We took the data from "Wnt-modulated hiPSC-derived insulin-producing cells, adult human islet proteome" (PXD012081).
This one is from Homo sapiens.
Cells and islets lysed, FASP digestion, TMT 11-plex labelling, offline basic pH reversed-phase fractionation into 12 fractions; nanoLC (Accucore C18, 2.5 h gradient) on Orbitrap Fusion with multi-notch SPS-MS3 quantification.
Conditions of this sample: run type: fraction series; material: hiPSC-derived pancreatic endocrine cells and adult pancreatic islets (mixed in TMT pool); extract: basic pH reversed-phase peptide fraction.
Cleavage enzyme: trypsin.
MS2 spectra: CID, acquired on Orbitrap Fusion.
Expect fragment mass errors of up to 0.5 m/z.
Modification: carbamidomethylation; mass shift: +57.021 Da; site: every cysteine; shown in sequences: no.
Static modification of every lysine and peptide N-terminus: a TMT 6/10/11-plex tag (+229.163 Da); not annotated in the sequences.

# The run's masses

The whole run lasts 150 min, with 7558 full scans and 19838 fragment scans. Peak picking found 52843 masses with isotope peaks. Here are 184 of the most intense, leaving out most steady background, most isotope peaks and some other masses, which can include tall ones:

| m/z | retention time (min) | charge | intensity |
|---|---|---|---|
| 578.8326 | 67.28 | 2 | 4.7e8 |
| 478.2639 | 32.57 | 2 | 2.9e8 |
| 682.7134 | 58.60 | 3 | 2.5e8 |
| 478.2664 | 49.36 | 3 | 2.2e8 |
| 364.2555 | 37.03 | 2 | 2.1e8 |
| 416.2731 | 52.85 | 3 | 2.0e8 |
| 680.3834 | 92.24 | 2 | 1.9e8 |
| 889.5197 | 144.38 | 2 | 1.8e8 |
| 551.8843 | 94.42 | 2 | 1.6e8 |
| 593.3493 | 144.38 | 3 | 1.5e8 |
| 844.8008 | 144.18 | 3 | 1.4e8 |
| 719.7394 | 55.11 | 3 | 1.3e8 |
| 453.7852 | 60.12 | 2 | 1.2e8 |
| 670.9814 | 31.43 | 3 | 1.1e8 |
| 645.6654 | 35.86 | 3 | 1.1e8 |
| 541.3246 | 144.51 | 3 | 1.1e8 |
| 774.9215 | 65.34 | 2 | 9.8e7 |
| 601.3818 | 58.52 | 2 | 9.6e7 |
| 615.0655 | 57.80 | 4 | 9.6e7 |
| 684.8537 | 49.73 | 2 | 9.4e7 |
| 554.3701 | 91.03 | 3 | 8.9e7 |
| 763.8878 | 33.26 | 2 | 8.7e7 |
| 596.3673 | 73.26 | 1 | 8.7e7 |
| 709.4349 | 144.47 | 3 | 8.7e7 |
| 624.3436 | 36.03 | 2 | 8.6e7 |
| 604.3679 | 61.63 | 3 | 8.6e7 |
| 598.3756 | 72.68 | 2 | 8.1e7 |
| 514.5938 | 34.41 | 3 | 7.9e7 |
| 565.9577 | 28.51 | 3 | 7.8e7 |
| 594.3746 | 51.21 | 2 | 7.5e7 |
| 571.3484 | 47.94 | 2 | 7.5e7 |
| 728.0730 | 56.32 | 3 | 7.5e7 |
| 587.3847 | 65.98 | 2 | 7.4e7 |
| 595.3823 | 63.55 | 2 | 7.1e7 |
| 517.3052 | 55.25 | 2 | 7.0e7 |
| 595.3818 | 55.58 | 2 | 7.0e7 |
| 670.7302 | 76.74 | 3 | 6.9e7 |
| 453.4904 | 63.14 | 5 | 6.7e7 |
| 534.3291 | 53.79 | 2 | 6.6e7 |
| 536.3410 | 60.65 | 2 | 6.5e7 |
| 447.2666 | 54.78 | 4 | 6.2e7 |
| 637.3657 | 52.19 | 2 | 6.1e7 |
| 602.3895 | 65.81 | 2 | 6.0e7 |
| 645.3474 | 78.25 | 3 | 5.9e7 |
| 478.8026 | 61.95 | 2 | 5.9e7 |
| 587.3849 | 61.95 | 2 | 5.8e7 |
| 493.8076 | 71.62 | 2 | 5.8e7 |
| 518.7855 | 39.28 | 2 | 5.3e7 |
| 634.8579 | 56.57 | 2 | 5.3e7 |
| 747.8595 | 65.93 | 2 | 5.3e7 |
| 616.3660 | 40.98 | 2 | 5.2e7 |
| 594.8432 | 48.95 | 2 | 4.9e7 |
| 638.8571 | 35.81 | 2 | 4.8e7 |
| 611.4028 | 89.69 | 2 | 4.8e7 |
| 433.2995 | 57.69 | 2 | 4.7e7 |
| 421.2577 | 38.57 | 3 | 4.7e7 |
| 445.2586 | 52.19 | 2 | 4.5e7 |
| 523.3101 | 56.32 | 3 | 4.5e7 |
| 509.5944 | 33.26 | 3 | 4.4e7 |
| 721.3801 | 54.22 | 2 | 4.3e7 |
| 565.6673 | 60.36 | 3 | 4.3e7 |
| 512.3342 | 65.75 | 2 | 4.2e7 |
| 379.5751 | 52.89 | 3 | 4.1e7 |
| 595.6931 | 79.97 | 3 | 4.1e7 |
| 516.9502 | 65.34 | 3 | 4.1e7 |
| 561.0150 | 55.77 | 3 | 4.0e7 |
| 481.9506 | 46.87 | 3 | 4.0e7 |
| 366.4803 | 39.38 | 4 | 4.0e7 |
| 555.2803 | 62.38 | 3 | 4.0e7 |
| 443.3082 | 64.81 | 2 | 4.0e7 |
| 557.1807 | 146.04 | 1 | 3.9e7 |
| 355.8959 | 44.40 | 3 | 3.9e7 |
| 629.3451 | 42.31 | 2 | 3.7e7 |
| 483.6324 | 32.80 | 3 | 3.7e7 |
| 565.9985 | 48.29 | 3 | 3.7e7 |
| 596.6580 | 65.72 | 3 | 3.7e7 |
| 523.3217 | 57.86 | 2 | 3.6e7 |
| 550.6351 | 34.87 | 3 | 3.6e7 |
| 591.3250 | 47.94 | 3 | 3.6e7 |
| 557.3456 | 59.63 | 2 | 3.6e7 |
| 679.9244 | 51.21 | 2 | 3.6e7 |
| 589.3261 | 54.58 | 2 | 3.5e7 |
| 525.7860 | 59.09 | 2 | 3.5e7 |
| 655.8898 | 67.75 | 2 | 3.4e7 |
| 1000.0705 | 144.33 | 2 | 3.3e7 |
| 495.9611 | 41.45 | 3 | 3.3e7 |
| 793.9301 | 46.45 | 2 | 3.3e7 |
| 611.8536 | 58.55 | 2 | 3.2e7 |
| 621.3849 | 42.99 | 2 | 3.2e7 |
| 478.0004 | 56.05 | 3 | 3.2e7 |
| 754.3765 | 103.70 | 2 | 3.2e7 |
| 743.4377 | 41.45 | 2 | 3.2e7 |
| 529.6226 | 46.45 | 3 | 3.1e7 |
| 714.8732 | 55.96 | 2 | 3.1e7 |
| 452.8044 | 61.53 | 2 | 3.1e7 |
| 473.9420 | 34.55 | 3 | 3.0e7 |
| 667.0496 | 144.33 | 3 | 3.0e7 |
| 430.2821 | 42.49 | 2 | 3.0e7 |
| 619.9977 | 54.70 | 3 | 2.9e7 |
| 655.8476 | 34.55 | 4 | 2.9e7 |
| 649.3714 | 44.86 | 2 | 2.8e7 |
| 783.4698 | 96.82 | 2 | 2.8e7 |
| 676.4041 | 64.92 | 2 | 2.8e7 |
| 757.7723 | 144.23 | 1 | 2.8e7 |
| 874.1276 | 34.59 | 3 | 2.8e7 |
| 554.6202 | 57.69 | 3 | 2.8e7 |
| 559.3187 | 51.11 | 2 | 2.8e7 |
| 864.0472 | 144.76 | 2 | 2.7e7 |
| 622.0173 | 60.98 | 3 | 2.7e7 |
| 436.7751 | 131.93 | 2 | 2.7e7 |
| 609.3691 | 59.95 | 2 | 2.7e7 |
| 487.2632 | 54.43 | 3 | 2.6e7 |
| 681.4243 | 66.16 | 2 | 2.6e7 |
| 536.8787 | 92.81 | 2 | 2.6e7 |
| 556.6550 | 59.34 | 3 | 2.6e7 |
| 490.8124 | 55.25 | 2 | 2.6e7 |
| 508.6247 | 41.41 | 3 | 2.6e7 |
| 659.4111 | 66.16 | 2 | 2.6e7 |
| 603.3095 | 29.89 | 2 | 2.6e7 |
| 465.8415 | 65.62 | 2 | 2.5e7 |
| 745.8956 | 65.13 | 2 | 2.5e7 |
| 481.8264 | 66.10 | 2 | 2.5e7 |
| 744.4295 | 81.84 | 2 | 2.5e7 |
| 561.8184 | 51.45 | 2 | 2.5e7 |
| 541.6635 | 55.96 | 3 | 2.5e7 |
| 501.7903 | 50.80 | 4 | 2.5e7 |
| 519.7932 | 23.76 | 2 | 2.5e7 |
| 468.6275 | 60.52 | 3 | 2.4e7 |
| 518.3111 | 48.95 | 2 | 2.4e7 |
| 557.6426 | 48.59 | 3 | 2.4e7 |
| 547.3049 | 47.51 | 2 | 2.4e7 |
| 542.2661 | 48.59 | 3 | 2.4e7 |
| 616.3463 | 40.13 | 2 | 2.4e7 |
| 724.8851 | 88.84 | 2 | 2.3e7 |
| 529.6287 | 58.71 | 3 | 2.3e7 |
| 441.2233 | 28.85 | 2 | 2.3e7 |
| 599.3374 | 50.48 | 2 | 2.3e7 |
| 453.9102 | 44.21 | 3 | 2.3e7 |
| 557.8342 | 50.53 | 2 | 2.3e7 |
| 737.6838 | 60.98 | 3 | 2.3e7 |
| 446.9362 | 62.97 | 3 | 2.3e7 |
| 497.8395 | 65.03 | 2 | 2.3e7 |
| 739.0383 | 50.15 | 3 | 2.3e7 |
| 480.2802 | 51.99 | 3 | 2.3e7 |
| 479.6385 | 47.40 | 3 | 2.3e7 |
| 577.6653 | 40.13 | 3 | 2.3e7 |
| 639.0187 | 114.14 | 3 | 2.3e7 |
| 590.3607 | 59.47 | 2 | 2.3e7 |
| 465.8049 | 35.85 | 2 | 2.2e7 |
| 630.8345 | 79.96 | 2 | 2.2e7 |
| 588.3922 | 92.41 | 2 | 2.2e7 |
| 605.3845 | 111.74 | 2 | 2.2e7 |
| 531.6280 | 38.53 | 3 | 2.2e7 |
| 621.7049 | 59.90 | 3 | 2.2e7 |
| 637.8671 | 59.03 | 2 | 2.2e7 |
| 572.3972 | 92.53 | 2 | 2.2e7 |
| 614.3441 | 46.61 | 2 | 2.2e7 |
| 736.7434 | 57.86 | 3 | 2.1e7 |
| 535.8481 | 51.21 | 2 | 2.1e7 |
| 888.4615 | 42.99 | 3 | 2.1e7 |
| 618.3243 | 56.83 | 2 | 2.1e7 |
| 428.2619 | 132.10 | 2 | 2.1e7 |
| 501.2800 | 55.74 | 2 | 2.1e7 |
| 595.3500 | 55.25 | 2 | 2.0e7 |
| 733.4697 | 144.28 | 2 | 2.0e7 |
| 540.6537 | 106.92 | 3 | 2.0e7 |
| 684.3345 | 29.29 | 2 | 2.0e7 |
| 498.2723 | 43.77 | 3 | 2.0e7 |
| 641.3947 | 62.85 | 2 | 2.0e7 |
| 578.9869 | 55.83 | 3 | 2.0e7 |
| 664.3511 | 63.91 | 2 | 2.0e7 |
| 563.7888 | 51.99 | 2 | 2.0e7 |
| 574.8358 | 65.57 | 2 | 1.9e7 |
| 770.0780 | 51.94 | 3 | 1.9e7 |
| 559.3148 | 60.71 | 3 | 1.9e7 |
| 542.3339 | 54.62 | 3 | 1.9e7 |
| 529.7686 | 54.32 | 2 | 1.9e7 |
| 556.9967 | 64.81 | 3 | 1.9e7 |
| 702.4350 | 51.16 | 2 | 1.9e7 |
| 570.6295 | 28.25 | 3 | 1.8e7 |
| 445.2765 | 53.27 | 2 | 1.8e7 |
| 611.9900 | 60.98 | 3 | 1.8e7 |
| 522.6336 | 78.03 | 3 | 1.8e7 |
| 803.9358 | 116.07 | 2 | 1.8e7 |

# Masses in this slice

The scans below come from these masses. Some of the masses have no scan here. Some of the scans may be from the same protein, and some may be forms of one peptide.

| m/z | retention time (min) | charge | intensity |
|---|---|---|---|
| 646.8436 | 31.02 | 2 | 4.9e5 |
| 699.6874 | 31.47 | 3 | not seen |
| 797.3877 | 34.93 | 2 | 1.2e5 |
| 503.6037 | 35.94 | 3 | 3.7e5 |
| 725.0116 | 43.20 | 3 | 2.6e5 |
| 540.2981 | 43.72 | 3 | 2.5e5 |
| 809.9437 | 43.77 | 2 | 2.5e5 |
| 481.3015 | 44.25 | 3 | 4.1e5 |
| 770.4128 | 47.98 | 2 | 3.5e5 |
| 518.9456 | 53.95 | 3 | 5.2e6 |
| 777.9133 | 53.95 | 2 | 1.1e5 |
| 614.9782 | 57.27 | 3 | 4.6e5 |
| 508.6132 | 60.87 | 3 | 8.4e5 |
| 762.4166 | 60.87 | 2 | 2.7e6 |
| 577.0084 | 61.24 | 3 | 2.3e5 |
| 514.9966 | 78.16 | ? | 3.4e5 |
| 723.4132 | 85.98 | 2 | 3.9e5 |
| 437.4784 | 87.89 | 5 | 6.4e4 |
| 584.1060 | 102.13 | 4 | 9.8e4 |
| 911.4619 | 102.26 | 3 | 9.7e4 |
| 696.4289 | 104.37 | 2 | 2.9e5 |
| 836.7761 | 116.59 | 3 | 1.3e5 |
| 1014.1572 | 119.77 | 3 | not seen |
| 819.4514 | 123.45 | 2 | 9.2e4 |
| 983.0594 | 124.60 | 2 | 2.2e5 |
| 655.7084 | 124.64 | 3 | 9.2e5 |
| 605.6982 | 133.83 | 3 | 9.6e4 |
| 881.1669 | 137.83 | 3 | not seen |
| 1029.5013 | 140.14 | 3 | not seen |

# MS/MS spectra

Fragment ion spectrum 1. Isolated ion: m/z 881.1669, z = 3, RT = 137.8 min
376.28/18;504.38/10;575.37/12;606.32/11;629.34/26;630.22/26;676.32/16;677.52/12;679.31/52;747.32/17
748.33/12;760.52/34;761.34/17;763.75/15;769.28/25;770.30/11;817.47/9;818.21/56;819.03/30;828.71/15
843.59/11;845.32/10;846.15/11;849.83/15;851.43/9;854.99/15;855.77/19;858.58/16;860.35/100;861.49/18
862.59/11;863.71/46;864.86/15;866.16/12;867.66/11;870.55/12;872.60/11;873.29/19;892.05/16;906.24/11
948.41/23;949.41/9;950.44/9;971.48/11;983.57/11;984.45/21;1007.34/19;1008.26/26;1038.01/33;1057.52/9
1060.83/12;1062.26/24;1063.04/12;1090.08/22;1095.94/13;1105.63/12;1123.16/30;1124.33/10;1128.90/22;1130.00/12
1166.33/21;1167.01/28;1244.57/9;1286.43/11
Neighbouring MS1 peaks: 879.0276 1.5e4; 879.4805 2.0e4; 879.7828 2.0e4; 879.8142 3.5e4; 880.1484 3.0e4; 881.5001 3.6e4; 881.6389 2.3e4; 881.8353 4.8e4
Match: AKDINQEVYN(deam)FLATAGAK (favoured); else AKDIN(deam)QEVYNFLATAGAK (outside chance)
Fragment matches under the best match: y1 +K at 376.28 | y4 +AGA at 575.37 | y5 +T at 676.32 | y6 +A at 747.32 | y7 +L at 860.35 | y8 +F at 1007.34 | b7++ at 629.34 | b8++ +V at 679.31 | b9++ +Y at 760.52 | b10++ +N(deam) at 818.21 | y3 or y8++ at 504.38 | y7 M+1 at 861.49

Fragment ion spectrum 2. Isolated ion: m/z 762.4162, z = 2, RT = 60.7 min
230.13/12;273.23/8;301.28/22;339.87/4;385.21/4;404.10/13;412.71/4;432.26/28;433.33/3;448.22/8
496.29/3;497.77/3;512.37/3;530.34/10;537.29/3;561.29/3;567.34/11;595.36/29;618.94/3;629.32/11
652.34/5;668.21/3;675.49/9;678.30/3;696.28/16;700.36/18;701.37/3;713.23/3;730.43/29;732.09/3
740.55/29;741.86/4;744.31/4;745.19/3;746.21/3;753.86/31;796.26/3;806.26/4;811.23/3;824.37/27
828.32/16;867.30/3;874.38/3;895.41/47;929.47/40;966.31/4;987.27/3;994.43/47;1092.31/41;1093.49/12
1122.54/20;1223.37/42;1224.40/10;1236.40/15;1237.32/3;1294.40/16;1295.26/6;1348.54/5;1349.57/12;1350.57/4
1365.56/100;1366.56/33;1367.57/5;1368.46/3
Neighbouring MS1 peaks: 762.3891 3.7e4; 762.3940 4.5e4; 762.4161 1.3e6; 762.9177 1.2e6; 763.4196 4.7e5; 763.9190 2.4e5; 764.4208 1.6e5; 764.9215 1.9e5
Match: AMYTQAVQNIR (secure)
Fragment matches: y4 at 530.34 | y5 +V at 629.32 | y6 +A at 700.36 | y7 +Q at 828.32 | y8 +T at 929.47 | y9 +Y at 1092.31 | y10 +M at 1223.37 | b1 +A at 301.28 | b2 +M at 432.26 | b3 +Y at 595.36 | b4 +T at 696.28 | b5 +Q at 824.37 | b6 +A at 895.41 | b7 +V at 994.43 | b8 +Q at 1122.54 | b9 +N at 1236.40 | b10 +I at 1349.57 | y3-NH3 at 385.21 | y4-H2O at 512.37 | b4-H2O at 678.30 | b5-H2O at 806.26 | a1 at 273.23 | a2 at 404.10 | a3 at 567.34 | a4 at 668.21 | b2 M+1 at 433.33 | y6 M+1 at 701.37 | y9 M+1 at 1093.49 | y10 M+1 at 1224.40 | b9 M+1 at 1237.32 | b10 M+1 at 1350.57

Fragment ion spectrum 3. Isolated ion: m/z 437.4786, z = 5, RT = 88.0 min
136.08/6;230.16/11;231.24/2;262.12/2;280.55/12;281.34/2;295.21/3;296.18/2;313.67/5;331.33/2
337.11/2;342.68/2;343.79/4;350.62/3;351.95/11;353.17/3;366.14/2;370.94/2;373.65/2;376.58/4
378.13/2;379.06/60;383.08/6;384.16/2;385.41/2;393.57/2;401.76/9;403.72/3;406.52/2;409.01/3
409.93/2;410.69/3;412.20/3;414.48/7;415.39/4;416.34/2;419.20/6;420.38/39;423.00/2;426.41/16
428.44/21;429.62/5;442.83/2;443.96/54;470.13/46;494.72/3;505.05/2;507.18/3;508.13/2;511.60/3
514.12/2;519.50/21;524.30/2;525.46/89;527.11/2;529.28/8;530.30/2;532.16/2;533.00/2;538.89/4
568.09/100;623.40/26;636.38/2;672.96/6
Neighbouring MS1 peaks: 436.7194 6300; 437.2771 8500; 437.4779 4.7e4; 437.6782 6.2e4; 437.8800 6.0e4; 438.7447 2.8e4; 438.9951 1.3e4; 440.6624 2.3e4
Match: LADKYPVVHIGKR (secure)
Fragment matches: y4++ at 351.95 | y5++ +H at 420.38 | y6++ +V at 470.13 | y7++ +V at 519.50 | y8++ +P at 568.09 | y8+++ at 379.06 | b3 +LAD at 529.28 | b4++ +K at 443.96 | b5++ +Y at 525.46 | b7++ +PV at 623.40 | b8++ +V at 672.96 | immonium Y at 136.08 | b3 M+1 at 530.30

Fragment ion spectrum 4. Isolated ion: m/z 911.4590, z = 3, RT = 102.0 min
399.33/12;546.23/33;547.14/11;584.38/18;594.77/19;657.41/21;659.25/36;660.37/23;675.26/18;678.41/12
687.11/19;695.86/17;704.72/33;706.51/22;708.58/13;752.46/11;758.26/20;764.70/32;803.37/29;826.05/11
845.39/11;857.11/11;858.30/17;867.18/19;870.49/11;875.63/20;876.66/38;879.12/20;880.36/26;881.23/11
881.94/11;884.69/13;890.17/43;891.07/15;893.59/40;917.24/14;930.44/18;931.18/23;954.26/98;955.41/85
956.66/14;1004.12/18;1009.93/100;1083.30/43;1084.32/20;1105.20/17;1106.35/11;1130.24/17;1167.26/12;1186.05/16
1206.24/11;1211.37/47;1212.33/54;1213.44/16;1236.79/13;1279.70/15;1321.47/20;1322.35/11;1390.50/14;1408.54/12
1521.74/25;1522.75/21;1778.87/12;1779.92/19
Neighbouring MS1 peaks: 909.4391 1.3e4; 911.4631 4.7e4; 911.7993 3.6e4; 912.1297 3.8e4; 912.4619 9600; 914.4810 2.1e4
Match: QTSEGANSTTDSIQEPVVLFHSR (secure)
Fragment matches: y3 +HSR at 399.33 | y5 +LF at 659.25 | y6 +V at 758.26 | y8 +PV at 954.26 | y9 +E at 1083.30 | y10 +Q at 1211.37 | y12++ +SI at 706.51 | b4 at 675.26 | b6 +GA at 803.37 | b7 +N at 917.24 | b11 at 1321.47 | b12 +S at 1408.54 | b12++ at 704.72 | b13 +I at 1521.74 | b15 +QE at 1778.87 | b15++ at 890.17 | b22++ at 1279.70 | b12-H2O at 1390.50 | b12-H2O++ at 695.86 | b13-H2O++ at 752.46 | y4 or b3 at 546.23 | y9 M+1 at 1084.32 | b11 M+1 at 1322.35 | b13 M+1 at 1522.75

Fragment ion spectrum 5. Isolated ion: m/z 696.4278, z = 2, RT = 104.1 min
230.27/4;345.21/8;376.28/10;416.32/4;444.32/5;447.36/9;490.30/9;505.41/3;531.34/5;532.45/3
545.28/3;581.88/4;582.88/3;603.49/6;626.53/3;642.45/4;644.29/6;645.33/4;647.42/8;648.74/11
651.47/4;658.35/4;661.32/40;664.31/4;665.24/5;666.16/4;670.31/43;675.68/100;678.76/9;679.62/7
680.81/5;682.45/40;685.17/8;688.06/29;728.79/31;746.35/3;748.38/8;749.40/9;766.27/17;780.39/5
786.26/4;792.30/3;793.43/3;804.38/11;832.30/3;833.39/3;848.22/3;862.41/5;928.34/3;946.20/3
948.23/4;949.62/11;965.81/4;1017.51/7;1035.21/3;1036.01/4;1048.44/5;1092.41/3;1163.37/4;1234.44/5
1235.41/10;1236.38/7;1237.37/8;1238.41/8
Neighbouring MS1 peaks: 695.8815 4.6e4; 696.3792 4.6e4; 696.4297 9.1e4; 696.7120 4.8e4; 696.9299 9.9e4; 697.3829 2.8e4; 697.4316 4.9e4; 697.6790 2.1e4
Match: DVSLTSLAK (probable)
Fragment matches: y1 +K at 376.28 | y2 +A at 447.36 | y4 +SL at 647.42 | y5 +T at 748.38 | b1 +D at 345.21 | b2 +V at 444.32 | b3 +S at 531.34 | b4 +L at 644.29 | a2 at 416.32 | a6 at 804.38

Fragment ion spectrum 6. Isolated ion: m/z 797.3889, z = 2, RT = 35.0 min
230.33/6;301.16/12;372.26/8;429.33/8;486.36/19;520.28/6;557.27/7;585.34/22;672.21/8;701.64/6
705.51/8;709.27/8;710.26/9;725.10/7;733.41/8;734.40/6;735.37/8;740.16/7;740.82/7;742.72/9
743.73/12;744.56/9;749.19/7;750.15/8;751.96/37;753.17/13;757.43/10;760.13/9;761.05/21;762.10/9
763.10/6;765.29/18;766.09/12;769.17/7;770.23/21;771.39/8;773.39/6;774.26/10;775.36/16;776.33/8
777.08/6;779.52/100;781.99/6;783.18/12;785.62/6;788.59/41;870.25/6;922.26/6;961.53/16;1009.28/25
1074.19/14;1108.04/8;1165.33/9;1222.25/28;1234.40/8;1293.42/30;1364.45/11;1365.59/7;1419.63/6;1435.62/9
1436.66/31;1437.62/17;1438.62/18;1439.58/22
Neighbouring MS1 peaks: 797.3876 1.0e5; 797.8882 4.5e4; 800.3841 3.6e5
Match: AAGGVSECICNAR (secure)
Fragment matches: y4 at 520.28 | y7 +ECI at 922.26 | y8 +S at 1009.28 | y10 +GV at 1165.33 | y11 +G at 1222.25 | y12 +A at 1293.42 | b1 +A at 301.16 | b2 +A at 372.26 | b3 +G at 429.33 | b4 +G at 486.36 | b5 +V at 585.34 | b6 +S at 672.21 | b8 +EC at 961.53 | b10 +IC at 1234.40 | b12 +NA at 1419.63 | a5 at 557.27 | a7 at 773.39 | p-H2O++ at 788.59

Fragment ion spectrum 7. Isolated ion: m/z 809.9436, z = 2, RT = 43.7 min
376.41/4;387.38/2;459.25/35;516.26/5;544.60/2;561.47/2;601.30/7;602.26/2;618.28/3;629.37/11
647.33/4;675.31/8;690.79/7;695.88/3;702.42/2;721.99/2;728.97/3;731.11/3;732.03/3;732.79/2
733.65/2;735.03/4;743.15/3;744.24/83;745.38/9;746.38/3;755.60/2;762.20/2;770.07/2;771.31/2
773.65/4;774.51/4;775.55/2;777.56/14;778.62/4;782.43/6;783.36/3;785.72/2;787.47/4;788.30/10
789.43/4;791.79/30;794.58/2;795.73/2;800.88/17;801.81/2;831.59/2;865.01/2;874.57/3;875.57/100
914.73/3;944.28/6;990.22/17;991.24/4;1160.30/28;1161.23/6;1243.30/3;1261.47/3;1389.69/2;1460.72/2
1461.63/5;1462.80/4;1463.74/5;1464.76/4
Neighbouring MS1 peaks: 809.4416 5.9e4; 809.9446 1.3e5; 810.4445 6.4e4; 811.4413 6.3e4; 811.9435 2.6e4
Match: GGDGIN(deam)SIGGGQK (secure)
Fragment matches: y3 +GQK at 561.47 | y4 +G at 618.28 | y5 +G at 675.31 | y6 +I at 788.30 | y7 +S at 875.57 | y8 +N(deam) at 990.22 | y10 +GI at 1160.30 | b3 +GGD at 459.25 | b4 +G at 516.26 | b5 +I at 629.37 | b6 +N(deam) at 744.24 | b8 +SI at 944.28 | y6-NH3 at 771.31 | p-H2O++ at 800.88 | b6 M+1 at 745.38 | y6 M+1 at 789.43 | y8 M+1 at 991.24 | y10 M+1 at 1161.23

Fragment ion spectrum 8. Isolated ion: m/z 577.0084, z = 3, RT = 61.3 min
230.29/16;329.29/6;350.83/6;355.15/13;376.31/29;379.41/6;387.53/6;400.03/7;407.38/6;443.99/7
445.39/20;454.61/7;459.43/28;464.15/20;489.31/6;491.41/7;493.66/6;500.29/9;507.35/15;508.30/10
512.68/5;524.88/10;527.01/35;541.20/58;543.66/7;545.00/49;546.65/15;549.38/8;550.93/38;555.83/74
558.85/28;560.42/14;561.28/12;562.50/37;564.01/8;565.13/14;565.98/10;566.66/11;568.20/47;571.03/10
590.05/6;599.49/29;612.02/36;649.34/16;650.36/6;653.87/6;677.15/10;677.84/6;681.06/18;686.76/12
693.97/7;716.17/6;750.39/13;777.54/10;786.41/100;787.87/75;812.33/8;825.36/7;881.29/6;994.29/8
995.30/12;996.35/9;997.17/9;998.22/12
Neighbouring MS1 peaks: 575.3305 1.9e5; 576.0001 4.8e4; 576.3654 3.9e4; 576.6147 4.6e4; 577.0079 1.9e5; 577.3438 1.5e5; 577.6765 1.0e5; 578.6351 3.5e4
Match: KIGCYAAMK (secure)
Fragment matches: y1 +K at 376.31 | y2 +M at 507.35 | y4 +AA at 649.34 | y5 +Y at 812.33 | b2++ +KI at 350.83 | b3++ +G at 379.41 | b4++ +C at 459.43 | b5++ +Y at 541.20 | b7++ +AA at 612.02 | y2-H2O at 489.31 | y3-H2O at 560.42 | y4 M+1 at 650.36

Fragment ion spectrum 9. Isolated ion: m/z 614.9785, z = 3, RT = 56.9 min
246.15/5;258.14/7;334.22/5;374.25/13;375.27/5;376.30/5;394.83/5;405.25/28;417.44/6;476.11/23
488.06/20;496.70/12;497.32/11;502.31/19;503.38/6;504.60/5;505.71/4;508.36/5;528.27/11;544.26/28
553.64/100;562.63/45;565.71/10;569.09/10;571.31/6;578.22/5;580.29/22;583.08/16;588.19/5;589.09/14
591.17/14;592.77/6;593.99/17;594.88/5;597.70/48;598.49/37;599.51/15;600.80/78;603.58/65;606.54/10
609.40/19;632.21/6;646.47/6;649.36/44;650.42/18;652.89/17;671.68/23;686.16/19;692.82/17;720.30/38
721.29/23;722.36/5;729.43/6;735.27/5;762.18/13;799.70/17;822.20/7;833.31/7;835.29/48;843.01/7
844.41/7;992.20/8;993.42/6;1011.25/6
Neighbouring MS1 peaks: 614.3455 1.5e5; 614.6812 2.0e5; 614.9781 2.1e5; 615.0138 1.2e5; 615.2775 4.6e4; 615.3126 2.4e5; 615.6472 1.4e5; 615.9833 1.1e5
Match: QYGDESTLAFQQAR (probable)
Fragment matches: y2 +AR at 246.15 | y3 +Q at 374.25 | y4 +Q at 502.31 | y5 +F at 649.36 | y6 +A at 720.30 | y7 +L at 833.31 | y7++ at 417.44 | b3 +QYG at 578.22 | b5 +DE at 822.20 | b8++ +STL at 562.63 | b9++ +A at 597.70 | b10++ +F at 671.68 | b12++ +QQ at 799.70 | b13++ +A at 835.29 | y12-H2O++ at 652.89 | b7-H2O++ at 496.70 | b8-H2O++ at 553.64 | b9-H2O++ at 589.09 | y5 M+1 at 650.42

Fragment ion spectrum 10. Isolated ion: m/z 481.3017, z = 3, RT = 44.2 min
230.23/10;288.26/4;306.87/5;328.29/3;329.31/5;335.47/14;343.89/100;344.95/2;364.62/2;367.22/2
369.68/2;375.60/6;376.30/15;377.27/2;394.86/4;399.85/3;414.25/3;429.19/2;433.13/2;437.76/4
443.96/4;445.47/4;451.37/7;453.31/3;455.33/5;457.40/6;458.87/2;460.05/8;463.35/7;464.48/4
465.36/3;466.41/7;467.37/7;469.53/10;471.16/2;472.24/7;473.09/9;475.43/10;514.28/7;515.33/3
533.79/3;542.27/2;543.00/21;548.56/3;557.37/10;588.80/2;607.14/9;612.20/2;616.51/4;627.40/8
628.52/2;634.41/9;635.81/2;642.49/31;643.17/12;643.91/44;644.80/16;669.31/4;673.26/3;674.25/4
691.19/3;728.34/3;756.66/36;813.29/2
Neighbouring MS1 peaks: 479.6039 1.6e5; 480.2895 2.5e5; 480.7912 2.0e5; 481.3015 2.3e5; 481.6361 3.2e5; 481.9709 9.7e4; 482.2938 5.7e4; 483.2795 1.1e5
Match: VQGLEGPRK (secure)
Fragment matches: y1 +K at 376.30 | y4++ +GPR at 343.89 | y8++ at 557.37 | b1 +V at 329.31 | b2 +Q at 457.40 | b4 +GL at 627.40 | b5 +E at 756.66 | p-H2O+++ at 475.43 | y1 M+1 at 377.27 | b4 M+1 at 628.52

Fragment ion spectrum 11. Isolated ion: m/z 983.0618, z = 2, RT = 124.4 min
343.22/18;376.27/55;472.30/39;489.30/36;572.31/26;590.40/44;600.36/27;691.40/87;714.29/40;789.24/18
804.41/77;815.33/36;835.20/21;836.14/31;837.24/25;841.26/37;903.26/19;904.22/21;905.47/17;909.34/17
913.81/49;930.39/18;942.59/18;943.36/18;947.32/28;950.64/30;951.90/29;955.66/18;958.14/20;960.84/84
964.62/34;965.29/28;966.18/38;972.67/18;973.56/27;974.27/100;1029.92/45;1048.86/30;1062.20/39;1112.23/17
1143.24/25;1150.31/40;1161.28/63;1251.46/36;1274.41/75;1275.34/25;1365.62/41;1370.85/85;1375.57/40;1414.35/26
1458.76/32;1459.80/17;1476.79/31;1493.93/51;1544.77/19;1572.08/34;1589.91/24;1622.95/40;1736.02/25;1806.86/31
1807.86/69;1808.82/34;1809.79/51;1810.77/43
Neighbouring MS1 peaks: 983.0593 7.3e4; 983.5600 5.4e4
Match: LEQNTCSVITTLK (secure)
Fragment matches: y1 +K at 376.27 | y2 +L at 489.30 | y3 +T at 590.40 | y4 +T at 691.40 | y5 +I at 804.41 | y6 +V at 903.26 | y8 +CS at 1150.31 | y9 +T at 1251.46 | y10 +N at 1365.62 | y11 +Q at 1493.93 | y12 +E at 1622.95 | b1 +L at 343.22 | b2 +E at 472.30 | b3 +Q at 600.36 | b4 +N at 714.29 | b5 +T at 815.33 | b7 +CS at 1062.20 | b8 +V at 1161.28 | b9 +I at 1274.41 | b10 +T at 1375.57 | b11 +T at 1476.79 | b12 +L at 1589.91 | a6 at 947.32 | a3 or y3-H2O at 572.31 | p-H2O++ at 974.27 | b9 M+1 at 1275.34

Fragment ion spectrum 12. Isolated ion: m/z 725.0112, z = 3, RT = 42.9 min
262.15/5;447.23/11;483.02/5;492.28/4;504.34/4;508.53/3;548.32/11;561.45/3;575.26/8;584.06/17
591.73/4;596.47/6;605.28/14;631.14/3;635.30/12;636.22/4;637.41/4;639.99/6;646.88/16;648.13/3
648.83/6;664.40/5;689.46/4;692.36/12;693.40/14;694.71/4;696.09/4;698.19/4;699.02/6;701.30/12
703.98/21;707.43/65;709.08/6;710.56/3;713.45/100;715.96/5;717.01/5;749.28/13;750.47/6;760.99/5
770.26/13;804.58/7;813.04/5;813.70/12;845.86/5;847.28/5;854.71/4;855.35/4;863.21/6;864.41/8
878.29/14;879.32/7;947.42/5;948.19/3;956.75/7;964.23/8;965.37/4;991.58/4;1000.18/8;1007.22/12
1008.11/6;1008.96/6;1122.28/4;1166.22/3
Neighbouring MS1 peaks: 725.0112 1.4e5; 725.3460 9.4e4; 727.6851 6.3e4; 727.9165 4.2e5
Match: VYSLGEENSTNN(deam)STGQSR (favoured); else VYSLGEENSTN(deam)NSTGQSR (outside chance)
Fragment matches under the best match: y2 +SR at 262.15 | y4 +GQ at 447.23 | y5 +T at 548.32 | y6 +S at 635.30 | y8 +NN(deam) at 864.41 | y11++ +NST at 584.06 | b2 +VY at 492.28 | b4 +SL at 692.36 | b5 +G at 749.28 | b6 +E at 878.29 | b9++ +ENS at 605.28 | b12++ +TNN(deam) at 770.26 | b13++ +S at 813.70 | b17++ at 1000.18 | y8-NH3 at 847.28 | y6 M+1 at 636.22 | b6 M+1 at 879.32

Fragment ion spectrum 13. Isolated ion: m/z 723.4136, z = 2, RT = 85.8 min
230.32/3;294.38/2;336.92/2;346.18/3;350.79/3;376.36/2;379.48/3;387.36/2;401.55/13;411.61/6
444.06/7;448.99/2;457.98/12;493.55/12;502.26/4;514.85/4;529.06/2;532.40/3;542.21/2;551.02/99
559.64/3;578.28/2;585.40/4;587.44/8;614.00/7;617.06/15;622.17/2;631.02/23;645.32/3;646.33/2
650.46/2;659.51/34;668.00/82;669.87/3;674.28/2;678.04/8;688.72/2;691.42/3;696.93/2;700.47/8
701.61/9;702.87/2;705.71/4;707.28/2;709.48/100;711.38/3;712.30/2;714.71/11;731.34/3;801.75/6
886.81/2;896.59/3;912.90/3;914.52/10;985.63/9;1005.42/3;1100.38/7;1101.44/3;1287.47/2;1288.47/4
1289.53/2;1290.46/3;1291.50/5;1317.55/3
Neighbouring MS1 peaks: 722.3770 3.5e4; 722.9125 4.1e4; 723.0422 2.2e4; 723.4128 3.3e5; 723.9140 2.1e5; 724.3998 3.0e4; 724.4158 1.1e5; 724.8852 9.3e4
Match: not identified

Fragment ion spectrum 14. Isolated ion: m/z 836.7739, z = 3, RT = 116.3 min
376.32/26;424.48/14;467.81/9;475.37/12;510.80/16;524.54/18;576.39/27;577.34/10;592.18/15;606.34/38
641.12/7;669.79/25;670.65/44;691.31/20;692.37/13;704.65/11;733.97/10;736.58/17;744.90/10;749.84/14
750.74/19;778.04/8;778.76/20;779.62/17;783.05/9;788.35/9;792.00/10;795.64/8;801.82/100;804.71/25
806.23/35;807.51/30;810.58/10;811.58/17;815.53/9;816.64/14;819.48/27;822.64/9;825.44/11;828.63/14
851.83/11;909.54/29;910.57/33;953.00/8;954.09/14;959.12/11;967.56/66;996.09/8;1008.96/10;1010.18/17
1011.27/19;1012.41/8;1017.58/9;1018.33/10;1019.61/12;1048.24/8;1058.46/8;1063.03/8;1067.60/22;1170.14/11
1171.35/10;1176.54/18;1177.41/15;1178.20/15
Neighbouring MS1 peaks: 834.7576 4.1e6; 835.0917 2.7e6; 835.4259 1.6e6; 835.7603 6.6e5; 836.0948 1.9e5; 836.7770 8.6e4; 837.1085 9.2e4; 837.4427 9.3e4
Match: KMESLYQCGFDDTVK (secure)
Fragment matches: y1 +K at 376.32 | y2 +V at 475.37 | y3 +T at 576.39 | y4 +D at 691.31 | y5 +D at 806.23 | b4++ at 467.81 | b6++ +LY at 606.34 | b7++ +Q at 669.79 | b8++ +C at 749.84 | b10++ +GF at 851.83 | b11++ +D at 909.54 | b13++ +DT at 1017.58 | a3 at 819.48 | y5-H2O or y11++ at 788.35 | y3 M+1 at 577.34

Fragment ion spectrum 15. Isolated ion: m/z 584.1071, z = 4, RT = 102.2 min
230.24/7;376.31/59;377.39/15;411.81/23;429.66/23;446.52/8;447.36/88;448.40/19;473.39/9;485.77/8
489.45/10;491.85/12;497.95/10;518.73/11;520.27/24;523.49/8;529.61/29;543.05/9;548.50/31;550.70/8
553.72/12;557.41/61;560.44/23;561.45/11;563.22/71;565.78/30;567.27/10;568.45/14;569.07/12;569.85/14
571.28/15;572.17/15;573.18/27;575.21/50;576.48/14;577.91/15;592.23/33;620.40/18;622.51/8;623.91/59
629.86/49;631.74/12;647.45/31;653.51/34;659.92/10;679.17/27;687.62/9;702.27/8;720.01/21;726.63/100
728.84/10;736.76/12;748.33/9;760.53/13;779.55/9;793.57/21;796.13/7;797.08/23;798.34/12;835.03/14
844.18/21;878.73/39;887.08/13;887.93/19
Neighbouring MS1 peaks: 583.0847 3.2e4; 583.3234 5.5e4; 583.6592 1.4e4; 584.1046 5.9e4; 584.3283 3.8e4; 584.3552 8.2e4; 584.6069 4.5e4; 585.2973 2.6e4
Relative to scan 5, the neutral mass is about 941.56 Da heavier. Shared peaks include scan 5's y1, y2, y4 and y5.
Match: VKEAERDVSLTSLAK (probable)
Fragment matches: y1 +K at 376.31 | y2 +A at 447.36 | y3 +L at 560.44 | y4 +S at 647.45 | y5 +T at 748.33 | y10++ at 659.92 | b10++ at 793.57 | b11++ +T at 844.18 | b11+++ at 563.22 | b12+++ +S at 592.23 | b13+++ +L at 629.86 | b14+++ +A at 653.51 | b12-H2O++ at 878.73 | y1 M+1 at 377.39 | y2 M+1 at 448.40 | y3 M+1 at 561.45

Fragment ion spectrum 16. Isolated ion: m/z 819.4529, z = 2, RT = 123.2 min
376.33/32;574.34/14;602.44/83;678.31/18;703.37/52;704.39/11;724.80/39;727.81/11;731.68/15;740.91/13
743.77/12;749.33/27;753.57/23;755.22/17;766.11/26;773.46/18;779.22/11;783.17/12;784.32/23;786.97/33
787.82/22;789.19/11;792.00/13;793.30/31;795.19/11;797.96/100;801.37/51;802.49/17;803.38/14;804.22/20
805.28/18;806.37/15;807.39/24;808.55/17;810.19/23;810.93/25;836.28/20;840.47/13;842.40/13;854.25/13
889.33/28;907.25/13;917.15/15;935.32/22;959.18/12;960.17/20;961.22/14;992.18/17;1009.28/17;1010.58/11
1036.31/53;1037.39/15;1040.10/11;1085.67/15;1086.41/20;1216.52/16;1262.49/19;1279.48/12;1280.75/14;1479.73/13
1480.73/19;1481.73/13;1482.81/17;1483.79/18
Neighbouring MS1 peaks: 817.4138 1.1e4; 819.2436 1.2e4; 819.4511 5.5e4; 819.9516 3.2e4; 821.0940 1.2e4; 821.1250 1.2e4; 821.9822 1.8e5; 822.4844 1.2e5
Match: EGWFSVTPEK (secure)
Fragment matches: y1 +K at 376.33 | y4 +TPE at 703.37 | y6 +SV at 889.33 | y9 +GWF at 1279.48 | b4 at 749.33 | b5 +S at 836.28 | b6 +V at 935.32 | b9 +TPE at 1262.49 | y5-H2O at 784.32 | a3 at 574.34 | y3 or b3 at 602.44 | y7 or b7 at 1036.31 | p-H2O++ at 810.19 | y4 M+1 at 704.39

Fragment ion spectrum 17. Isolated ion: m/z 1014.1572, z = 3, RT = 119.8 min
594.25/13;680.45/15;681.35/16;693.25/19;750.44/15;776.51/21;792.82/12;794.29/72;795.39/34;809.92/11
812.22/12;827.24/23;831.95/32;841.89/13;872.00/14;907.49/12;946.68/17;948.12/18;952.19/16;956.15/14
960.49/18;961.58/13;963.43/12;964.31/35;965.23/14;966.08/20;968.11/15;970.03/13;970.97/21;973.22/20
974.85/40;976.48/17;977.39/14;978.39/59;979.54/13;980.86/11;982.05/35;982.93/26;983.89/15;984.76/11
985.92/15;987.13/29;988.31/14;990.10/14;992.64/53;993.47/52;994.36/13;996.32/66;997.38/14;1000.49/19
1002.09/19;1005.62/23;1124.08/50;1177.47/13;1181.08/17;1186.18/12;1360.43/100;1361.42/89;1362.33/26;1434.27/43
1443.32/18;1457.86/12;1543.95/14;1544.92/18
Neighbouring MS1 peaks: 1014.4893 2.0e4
Match: SYNVTPPPIEESHPYYQEIYNDR (secure)
Fragment matches: y10 at 1360.43 | y12++ +SH at 792.82 | y15++ +IEE at 978.39 | y18++ +PPP at 1124.08 | b3 +SYN at 594.25 | b4 +V at 693.25 | b5 +T at 794.29 | b15++ at 970.97 | b18++ +YQE at 1181.08 | b13-H2O++ at 831.95 | b5 M+1 at 795.39 | y10 M+1 at 1361.42

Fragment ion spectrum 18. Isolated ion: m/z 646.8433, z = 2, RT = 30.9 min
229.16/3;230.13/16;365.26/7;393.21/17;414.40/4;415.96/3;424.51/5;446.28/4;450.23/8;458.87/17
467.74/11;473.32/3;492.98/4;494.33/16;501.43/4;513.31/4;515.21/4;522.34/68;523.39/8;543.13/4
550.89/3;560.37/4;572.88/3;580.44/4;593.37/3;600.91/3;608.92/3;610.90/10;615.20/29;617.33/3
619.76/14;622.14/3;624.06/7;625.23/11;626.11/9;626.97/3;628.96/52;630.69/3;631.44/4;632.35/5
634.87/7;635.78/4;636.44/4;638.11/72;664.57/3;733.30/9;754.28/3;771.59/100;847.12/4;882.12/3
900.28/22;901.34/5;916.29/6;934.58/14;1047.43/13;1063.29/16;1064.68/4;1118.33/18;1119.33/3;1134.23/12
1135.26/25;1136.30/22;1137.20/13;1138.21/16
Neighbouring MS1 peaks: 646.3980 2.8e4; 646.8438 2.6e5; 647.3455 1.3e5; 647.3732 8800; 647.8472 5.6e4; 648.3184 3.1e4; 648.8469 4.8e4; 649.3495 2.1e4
Match: YEPNNSLAR (secure)
Fragment matches: y4 at 446.28 | y5 +N at 560.37 | y7 +PN at 771.59 | y8 +E at 900.28 | b1 +Y at 393.21 | b2 +E at 522.34 | b4 +PN at 733.30 | b6 +NS at 934.58 | b7 +L at 1047.43 | b8 +A at 1118.33 | y2-NH3 at 229.16 | y7-NH3 at 754.28 | b6-H2O at 916.29 | a1 at 365.26 | a2 at 494.33 | p-H2O++ at 638.11 | b2 M+1 at 523.39 | y8 M+1 at 901.34 | b8 M+1 at 1119.33

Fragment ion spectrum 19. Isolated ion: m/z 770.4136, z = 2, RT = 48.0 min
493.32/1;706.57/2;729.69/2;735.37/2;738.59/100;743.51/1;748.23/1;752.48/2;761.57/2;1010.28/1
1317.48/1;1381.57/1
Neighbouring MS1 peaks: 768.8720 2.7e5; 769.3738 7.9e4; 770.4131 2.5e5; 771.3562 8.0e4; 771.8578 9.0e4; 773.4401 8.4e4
Match: AM(ox)YTQAVQNIR (uncertain)
Fragment matches: nothing assigned

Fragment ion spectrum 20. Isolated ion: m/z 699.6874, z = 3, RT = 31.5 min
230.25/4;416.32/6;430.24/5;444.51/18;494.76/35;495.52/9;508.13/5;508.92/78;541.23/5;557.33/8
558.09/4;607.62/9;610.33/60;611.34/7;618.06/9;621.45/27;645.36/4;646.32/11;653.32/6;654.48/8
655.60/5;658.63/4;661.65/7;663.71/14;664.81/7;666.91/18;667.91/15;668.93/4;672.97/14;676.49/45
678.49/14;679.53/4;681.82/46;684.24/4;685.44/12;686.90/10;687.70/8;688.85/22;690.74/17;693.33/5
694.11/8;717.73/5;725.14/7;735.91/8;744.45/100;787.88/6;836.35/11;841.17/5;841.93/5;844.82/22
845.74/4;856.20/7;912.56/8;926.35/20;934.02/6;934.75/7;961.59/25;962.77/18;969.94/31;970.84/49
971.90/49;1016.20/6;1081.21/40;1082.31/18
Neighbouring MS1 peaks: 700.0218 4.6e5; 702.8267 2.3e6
Match: GEKNEPQMDSNYAR (secure)
Fragment matches: y5 at 610.33 | y9 at 1081.21 | y9++ at 541.23 | b2 +GE at 416.32 | b4++ +KN at 444.51 | b5++ +E at 508.92 | b6++ +P at 557.33 | b7++ +Q at 621.45 | b8++ +M at 686.90 | b9++ +D at 744.45 | b10++ +S at 787.88 | b11++ +N at 844.82 | b12++ +Y at 926.35 | p-H2O+++ at 694.11 | y5 M+1 at 611.34 | y9 M+1 at 1082.31

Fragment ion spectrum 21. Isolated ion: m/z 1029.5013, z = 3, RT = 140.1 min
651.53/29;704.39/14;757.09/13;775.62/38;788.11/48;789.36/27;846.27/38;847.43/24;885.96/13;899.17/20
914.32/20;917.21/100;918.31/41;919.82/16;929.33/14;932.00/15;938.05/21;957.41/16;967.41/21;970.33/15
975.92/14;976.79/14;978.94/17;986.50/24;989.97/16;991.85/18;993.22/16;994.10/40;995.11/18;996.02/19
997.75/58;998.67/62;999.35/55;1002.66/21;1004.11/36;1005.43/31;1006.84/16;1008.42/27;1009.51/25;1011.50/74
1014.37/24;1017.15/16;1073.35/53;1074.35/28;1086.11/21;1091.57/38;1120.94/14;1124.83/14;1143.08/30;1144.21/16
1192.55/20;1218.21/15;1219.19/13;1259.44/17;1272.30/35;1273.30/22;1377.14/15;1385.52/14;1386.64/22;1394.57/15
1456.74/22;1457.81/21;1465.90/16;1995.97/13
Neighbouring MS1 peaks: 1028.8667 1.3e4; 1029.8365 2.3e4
Match: ASASASAAASSPAGGGAEALELLEHCGVCR (secure)
Fragment matches: y6 at 788.11 | y7 +E at 917.21 | y9 +LL at 1143.08 | y10 +E at 1272.30 | y11 +L at 1385.52 | y16++ at 885.96 | y17++ +G at 914.32 | y19++ +PA at 998.67 | y22++ +ASS at 1120.94 | y29+++ at 929.33 | b6 at 704.39 | b8 +AA at 846.27 | b10 +AS at 1004.11 | b11 +S at 1091.57 | b13 +PA at 1259.44 | b7-H2O at 757.09 | b11-H2O at 1073.35 | b29++ or y12 at 1456.74 | b8 M+1 at 847.43 | y7 M+1 at 918.31 | b11-H2O M+1 at 1074.35 | y9 M+1 at 1144.21 | y10 M+1 at 1273.30

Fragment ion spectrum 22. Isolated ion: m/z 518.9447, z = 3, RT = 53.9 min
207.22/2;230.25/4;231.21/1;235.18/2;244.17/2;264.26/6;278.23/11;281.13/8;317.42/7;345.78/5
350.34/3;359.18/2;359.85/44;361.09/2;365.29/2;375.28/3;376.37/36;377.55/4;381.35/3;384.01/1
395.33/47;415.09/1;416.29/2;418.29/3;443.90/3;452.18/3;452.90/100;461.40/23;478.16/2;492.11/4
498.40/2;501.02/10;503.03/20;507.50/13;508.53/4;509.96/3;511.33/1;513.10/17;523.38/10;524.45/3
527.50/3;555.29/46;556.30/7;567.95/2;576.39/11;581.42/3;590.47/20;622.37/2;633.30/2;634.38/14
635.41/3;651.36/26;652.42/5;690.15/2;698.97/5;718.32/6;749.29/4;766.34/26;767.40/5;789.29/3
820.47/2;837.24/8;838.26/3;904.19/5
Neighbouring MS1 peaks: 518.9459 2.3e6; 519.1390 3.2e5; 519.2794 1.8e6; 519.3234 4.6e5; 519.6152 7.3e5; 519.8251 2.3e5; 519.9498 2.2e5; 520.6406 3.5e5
Match: MGHYADQFK (secure)
Fragment matches: y1 +K at 376.37 | y2 +F at 523.38 | y3 +Q at 651.36 | y4 +D at 766.34 | y6++ +YA at 501.02 | b2 +MG at 418.29 | b3 +H at 555.29 | b3++ at 278.23 | b4 +Y at 718.32 | b4++ at 359.85 | b5 +A at 789.29 | b5++ at 395.33 | b6++ +D at 452.90 | b8++ +QF at 590.47 | y3-NH3 at 634.38 | p-H2O+++ at 513.10 | y1 M+1 at 377.55 | y2 M+1 at 524.45 | b3 M+1 at 556.30 | y3-NH3 M+1 at 635.41 | y3 M+1 at 652.42 | y4 M+1 at 767.40

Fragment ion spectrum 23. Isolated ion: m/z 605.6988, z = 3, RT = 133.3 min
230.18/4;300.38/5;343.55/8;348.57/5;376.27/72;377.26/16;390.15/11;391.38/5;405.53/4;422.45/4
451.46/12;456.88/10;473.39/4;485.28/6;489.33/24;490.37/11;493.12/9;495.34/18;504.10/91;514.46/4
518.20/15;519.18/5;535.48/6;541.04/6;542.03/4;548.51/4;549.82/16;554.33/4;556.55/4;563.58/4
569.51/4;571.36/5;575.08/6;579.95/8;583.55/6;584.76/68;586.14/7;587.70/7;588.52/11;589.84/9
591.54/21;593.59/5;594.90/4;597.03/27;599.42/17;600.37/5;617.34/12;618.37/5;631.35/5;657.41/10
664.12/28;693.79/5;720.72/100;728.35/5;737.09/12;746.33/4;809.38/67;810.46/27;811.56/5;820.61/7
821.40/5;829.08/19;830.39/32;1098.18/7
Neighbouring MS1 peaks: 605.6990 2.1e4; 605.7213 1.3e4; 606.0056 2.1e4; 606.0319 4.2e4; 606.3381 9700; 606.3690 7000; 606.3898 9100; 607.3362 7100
Match: QQLPLPYEQLK (secure)
Fragment matches: y1 +K at 376.27 | y2 +L at 489.33 | y3 +Q at 617.34 | y4 +E at 746.33 | y6++ +PY at 504.10 | b5 at 809.38 | b7++ +PY at 535.48 | b9++ +EQ at 664.12 | b10++ +L at 720.72 | y4-H2O at 728.35 | a3 at 571.36 | b3 or y3-H2O at 599.42 | y1 M+1 at 377.26 | y3 M+1 at 618.37 | b5 M+1 at 810.46

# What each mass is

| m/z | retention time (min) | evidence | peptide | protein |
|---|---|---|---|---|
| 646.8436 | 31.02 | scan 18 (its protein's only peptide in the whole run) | YEPNNSLAR | PLCB1 (rests on one peptide) |
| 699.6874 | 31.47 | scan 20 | GEKNEPQMDSNYAR | MRTFB |
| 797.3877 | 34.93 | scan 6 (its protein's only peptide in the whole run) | AAGGVSECICNAR | CRB2 (rests on one peptide) |
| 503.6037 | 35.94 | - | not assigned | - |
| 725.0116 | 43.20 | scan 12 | VYSLGEENSTNN(deam)STGQSR (site uncertain) | VANGL2 |
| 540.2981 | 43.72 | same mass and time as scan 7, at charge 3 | GGDGIN(deam)SIGGGQK | PLOD2 |
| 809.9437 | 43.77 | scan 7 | GGDGIN(deam)SIGGGQK | PLOD2 |
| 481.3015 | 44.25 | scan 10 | VQGLEGPRK | NES |
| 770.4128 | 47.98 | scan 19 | AM(ox)YTQAVQNIR (uncertain) | PNLIPRP2, if the peptide is right |
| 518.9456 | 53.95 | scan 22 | MGHYADQFK | PNLIPRP2 |
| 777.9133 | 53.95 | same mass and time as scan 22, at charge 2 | MGHYADQFK | PNLIPRP2 |
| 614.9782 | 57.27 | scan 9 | QYGDESTLAFQQAR | PI4KA (or a close relative) |
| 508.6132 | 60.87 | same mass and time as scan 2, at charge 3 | AMYTQAVQNIR | PNLIPRP2 |
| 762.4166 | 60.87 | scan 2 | AMYTQAVQNIR | PNLIPRP2 |
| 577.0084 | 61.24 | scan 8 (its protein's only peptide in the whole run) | KIGCYAAMK | GAN (rests on one peptide) |
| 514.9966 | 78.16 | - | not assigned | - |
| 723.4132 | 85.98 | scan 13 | not assigned | - |
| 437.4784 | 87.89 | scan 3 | LADKYPVVHIGKR | PLOD2 |
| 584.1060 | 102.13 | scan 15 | VKEAERDVSLTSLAK | GEMIN4 |
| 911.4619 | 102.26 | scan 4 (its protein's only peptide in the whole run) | QTSEGANSTTDSIQEPVVLFHSR | SPEN (rests on one peptide) |
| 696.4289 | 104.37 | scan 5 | DVSLTSLAK | GEMIN4 |
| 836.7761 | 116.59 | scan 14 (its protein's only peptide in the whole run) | KMESLYQCGFDDTVK | PNPLA4 (rests on one peptide) |
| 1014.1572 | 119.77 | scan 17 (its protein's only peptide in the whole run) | SYNVTPPPIEESHPYYQEIYNDR | BPGM (rests on one peptide) |
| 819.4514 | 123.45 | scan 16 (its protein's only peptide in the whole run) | EGWFSVTPEK | TGS1 (rests on one peptide) |
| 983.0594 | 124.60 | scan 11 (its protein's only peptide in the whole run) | LEQNTCSVITTLK | WDFY1 (rests on one peptide) |
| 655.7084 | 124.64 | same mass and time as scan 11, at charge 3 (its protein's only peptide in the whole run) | LEQNTCSVITTLK | WDFY1 (rests on one peptide) |
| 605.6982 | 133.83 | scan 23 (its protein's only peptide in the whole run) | QQLPLPYEQLK | MAD2L1BP (rests on one peptide) |
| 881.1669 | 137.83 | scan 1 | AKDINQEVYN(deam)FLATAGAK (uncertain) | ACO2, if the peptide is right |
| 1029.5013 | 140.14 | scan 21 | ASASASAAASSPAGGGAEALELLEHCGVCR | TRIM28 |

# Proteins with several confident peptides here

- Scans 2 and 22: 2 peptides of Pancreatic lipase-related protein 2 (PNLIPRP2, P54317). These scans cover residues 131-141 and 326-334 of its 469 residues. Scan 19 may belong here too.
- Scans 3 and 7: 2 peptides of Procollagen-lysine,2-oxoglutarate 5-dioxygenase 2 (PLOD2, O00469). These scans cover residues 77-89 and 150-162 of its 737 residues.
- Scans 5 and 15: 2 peptides of Gem-associated protein 4 (GEMIN4, P57678). These scans cover residues 293-307 of its 1058 residues.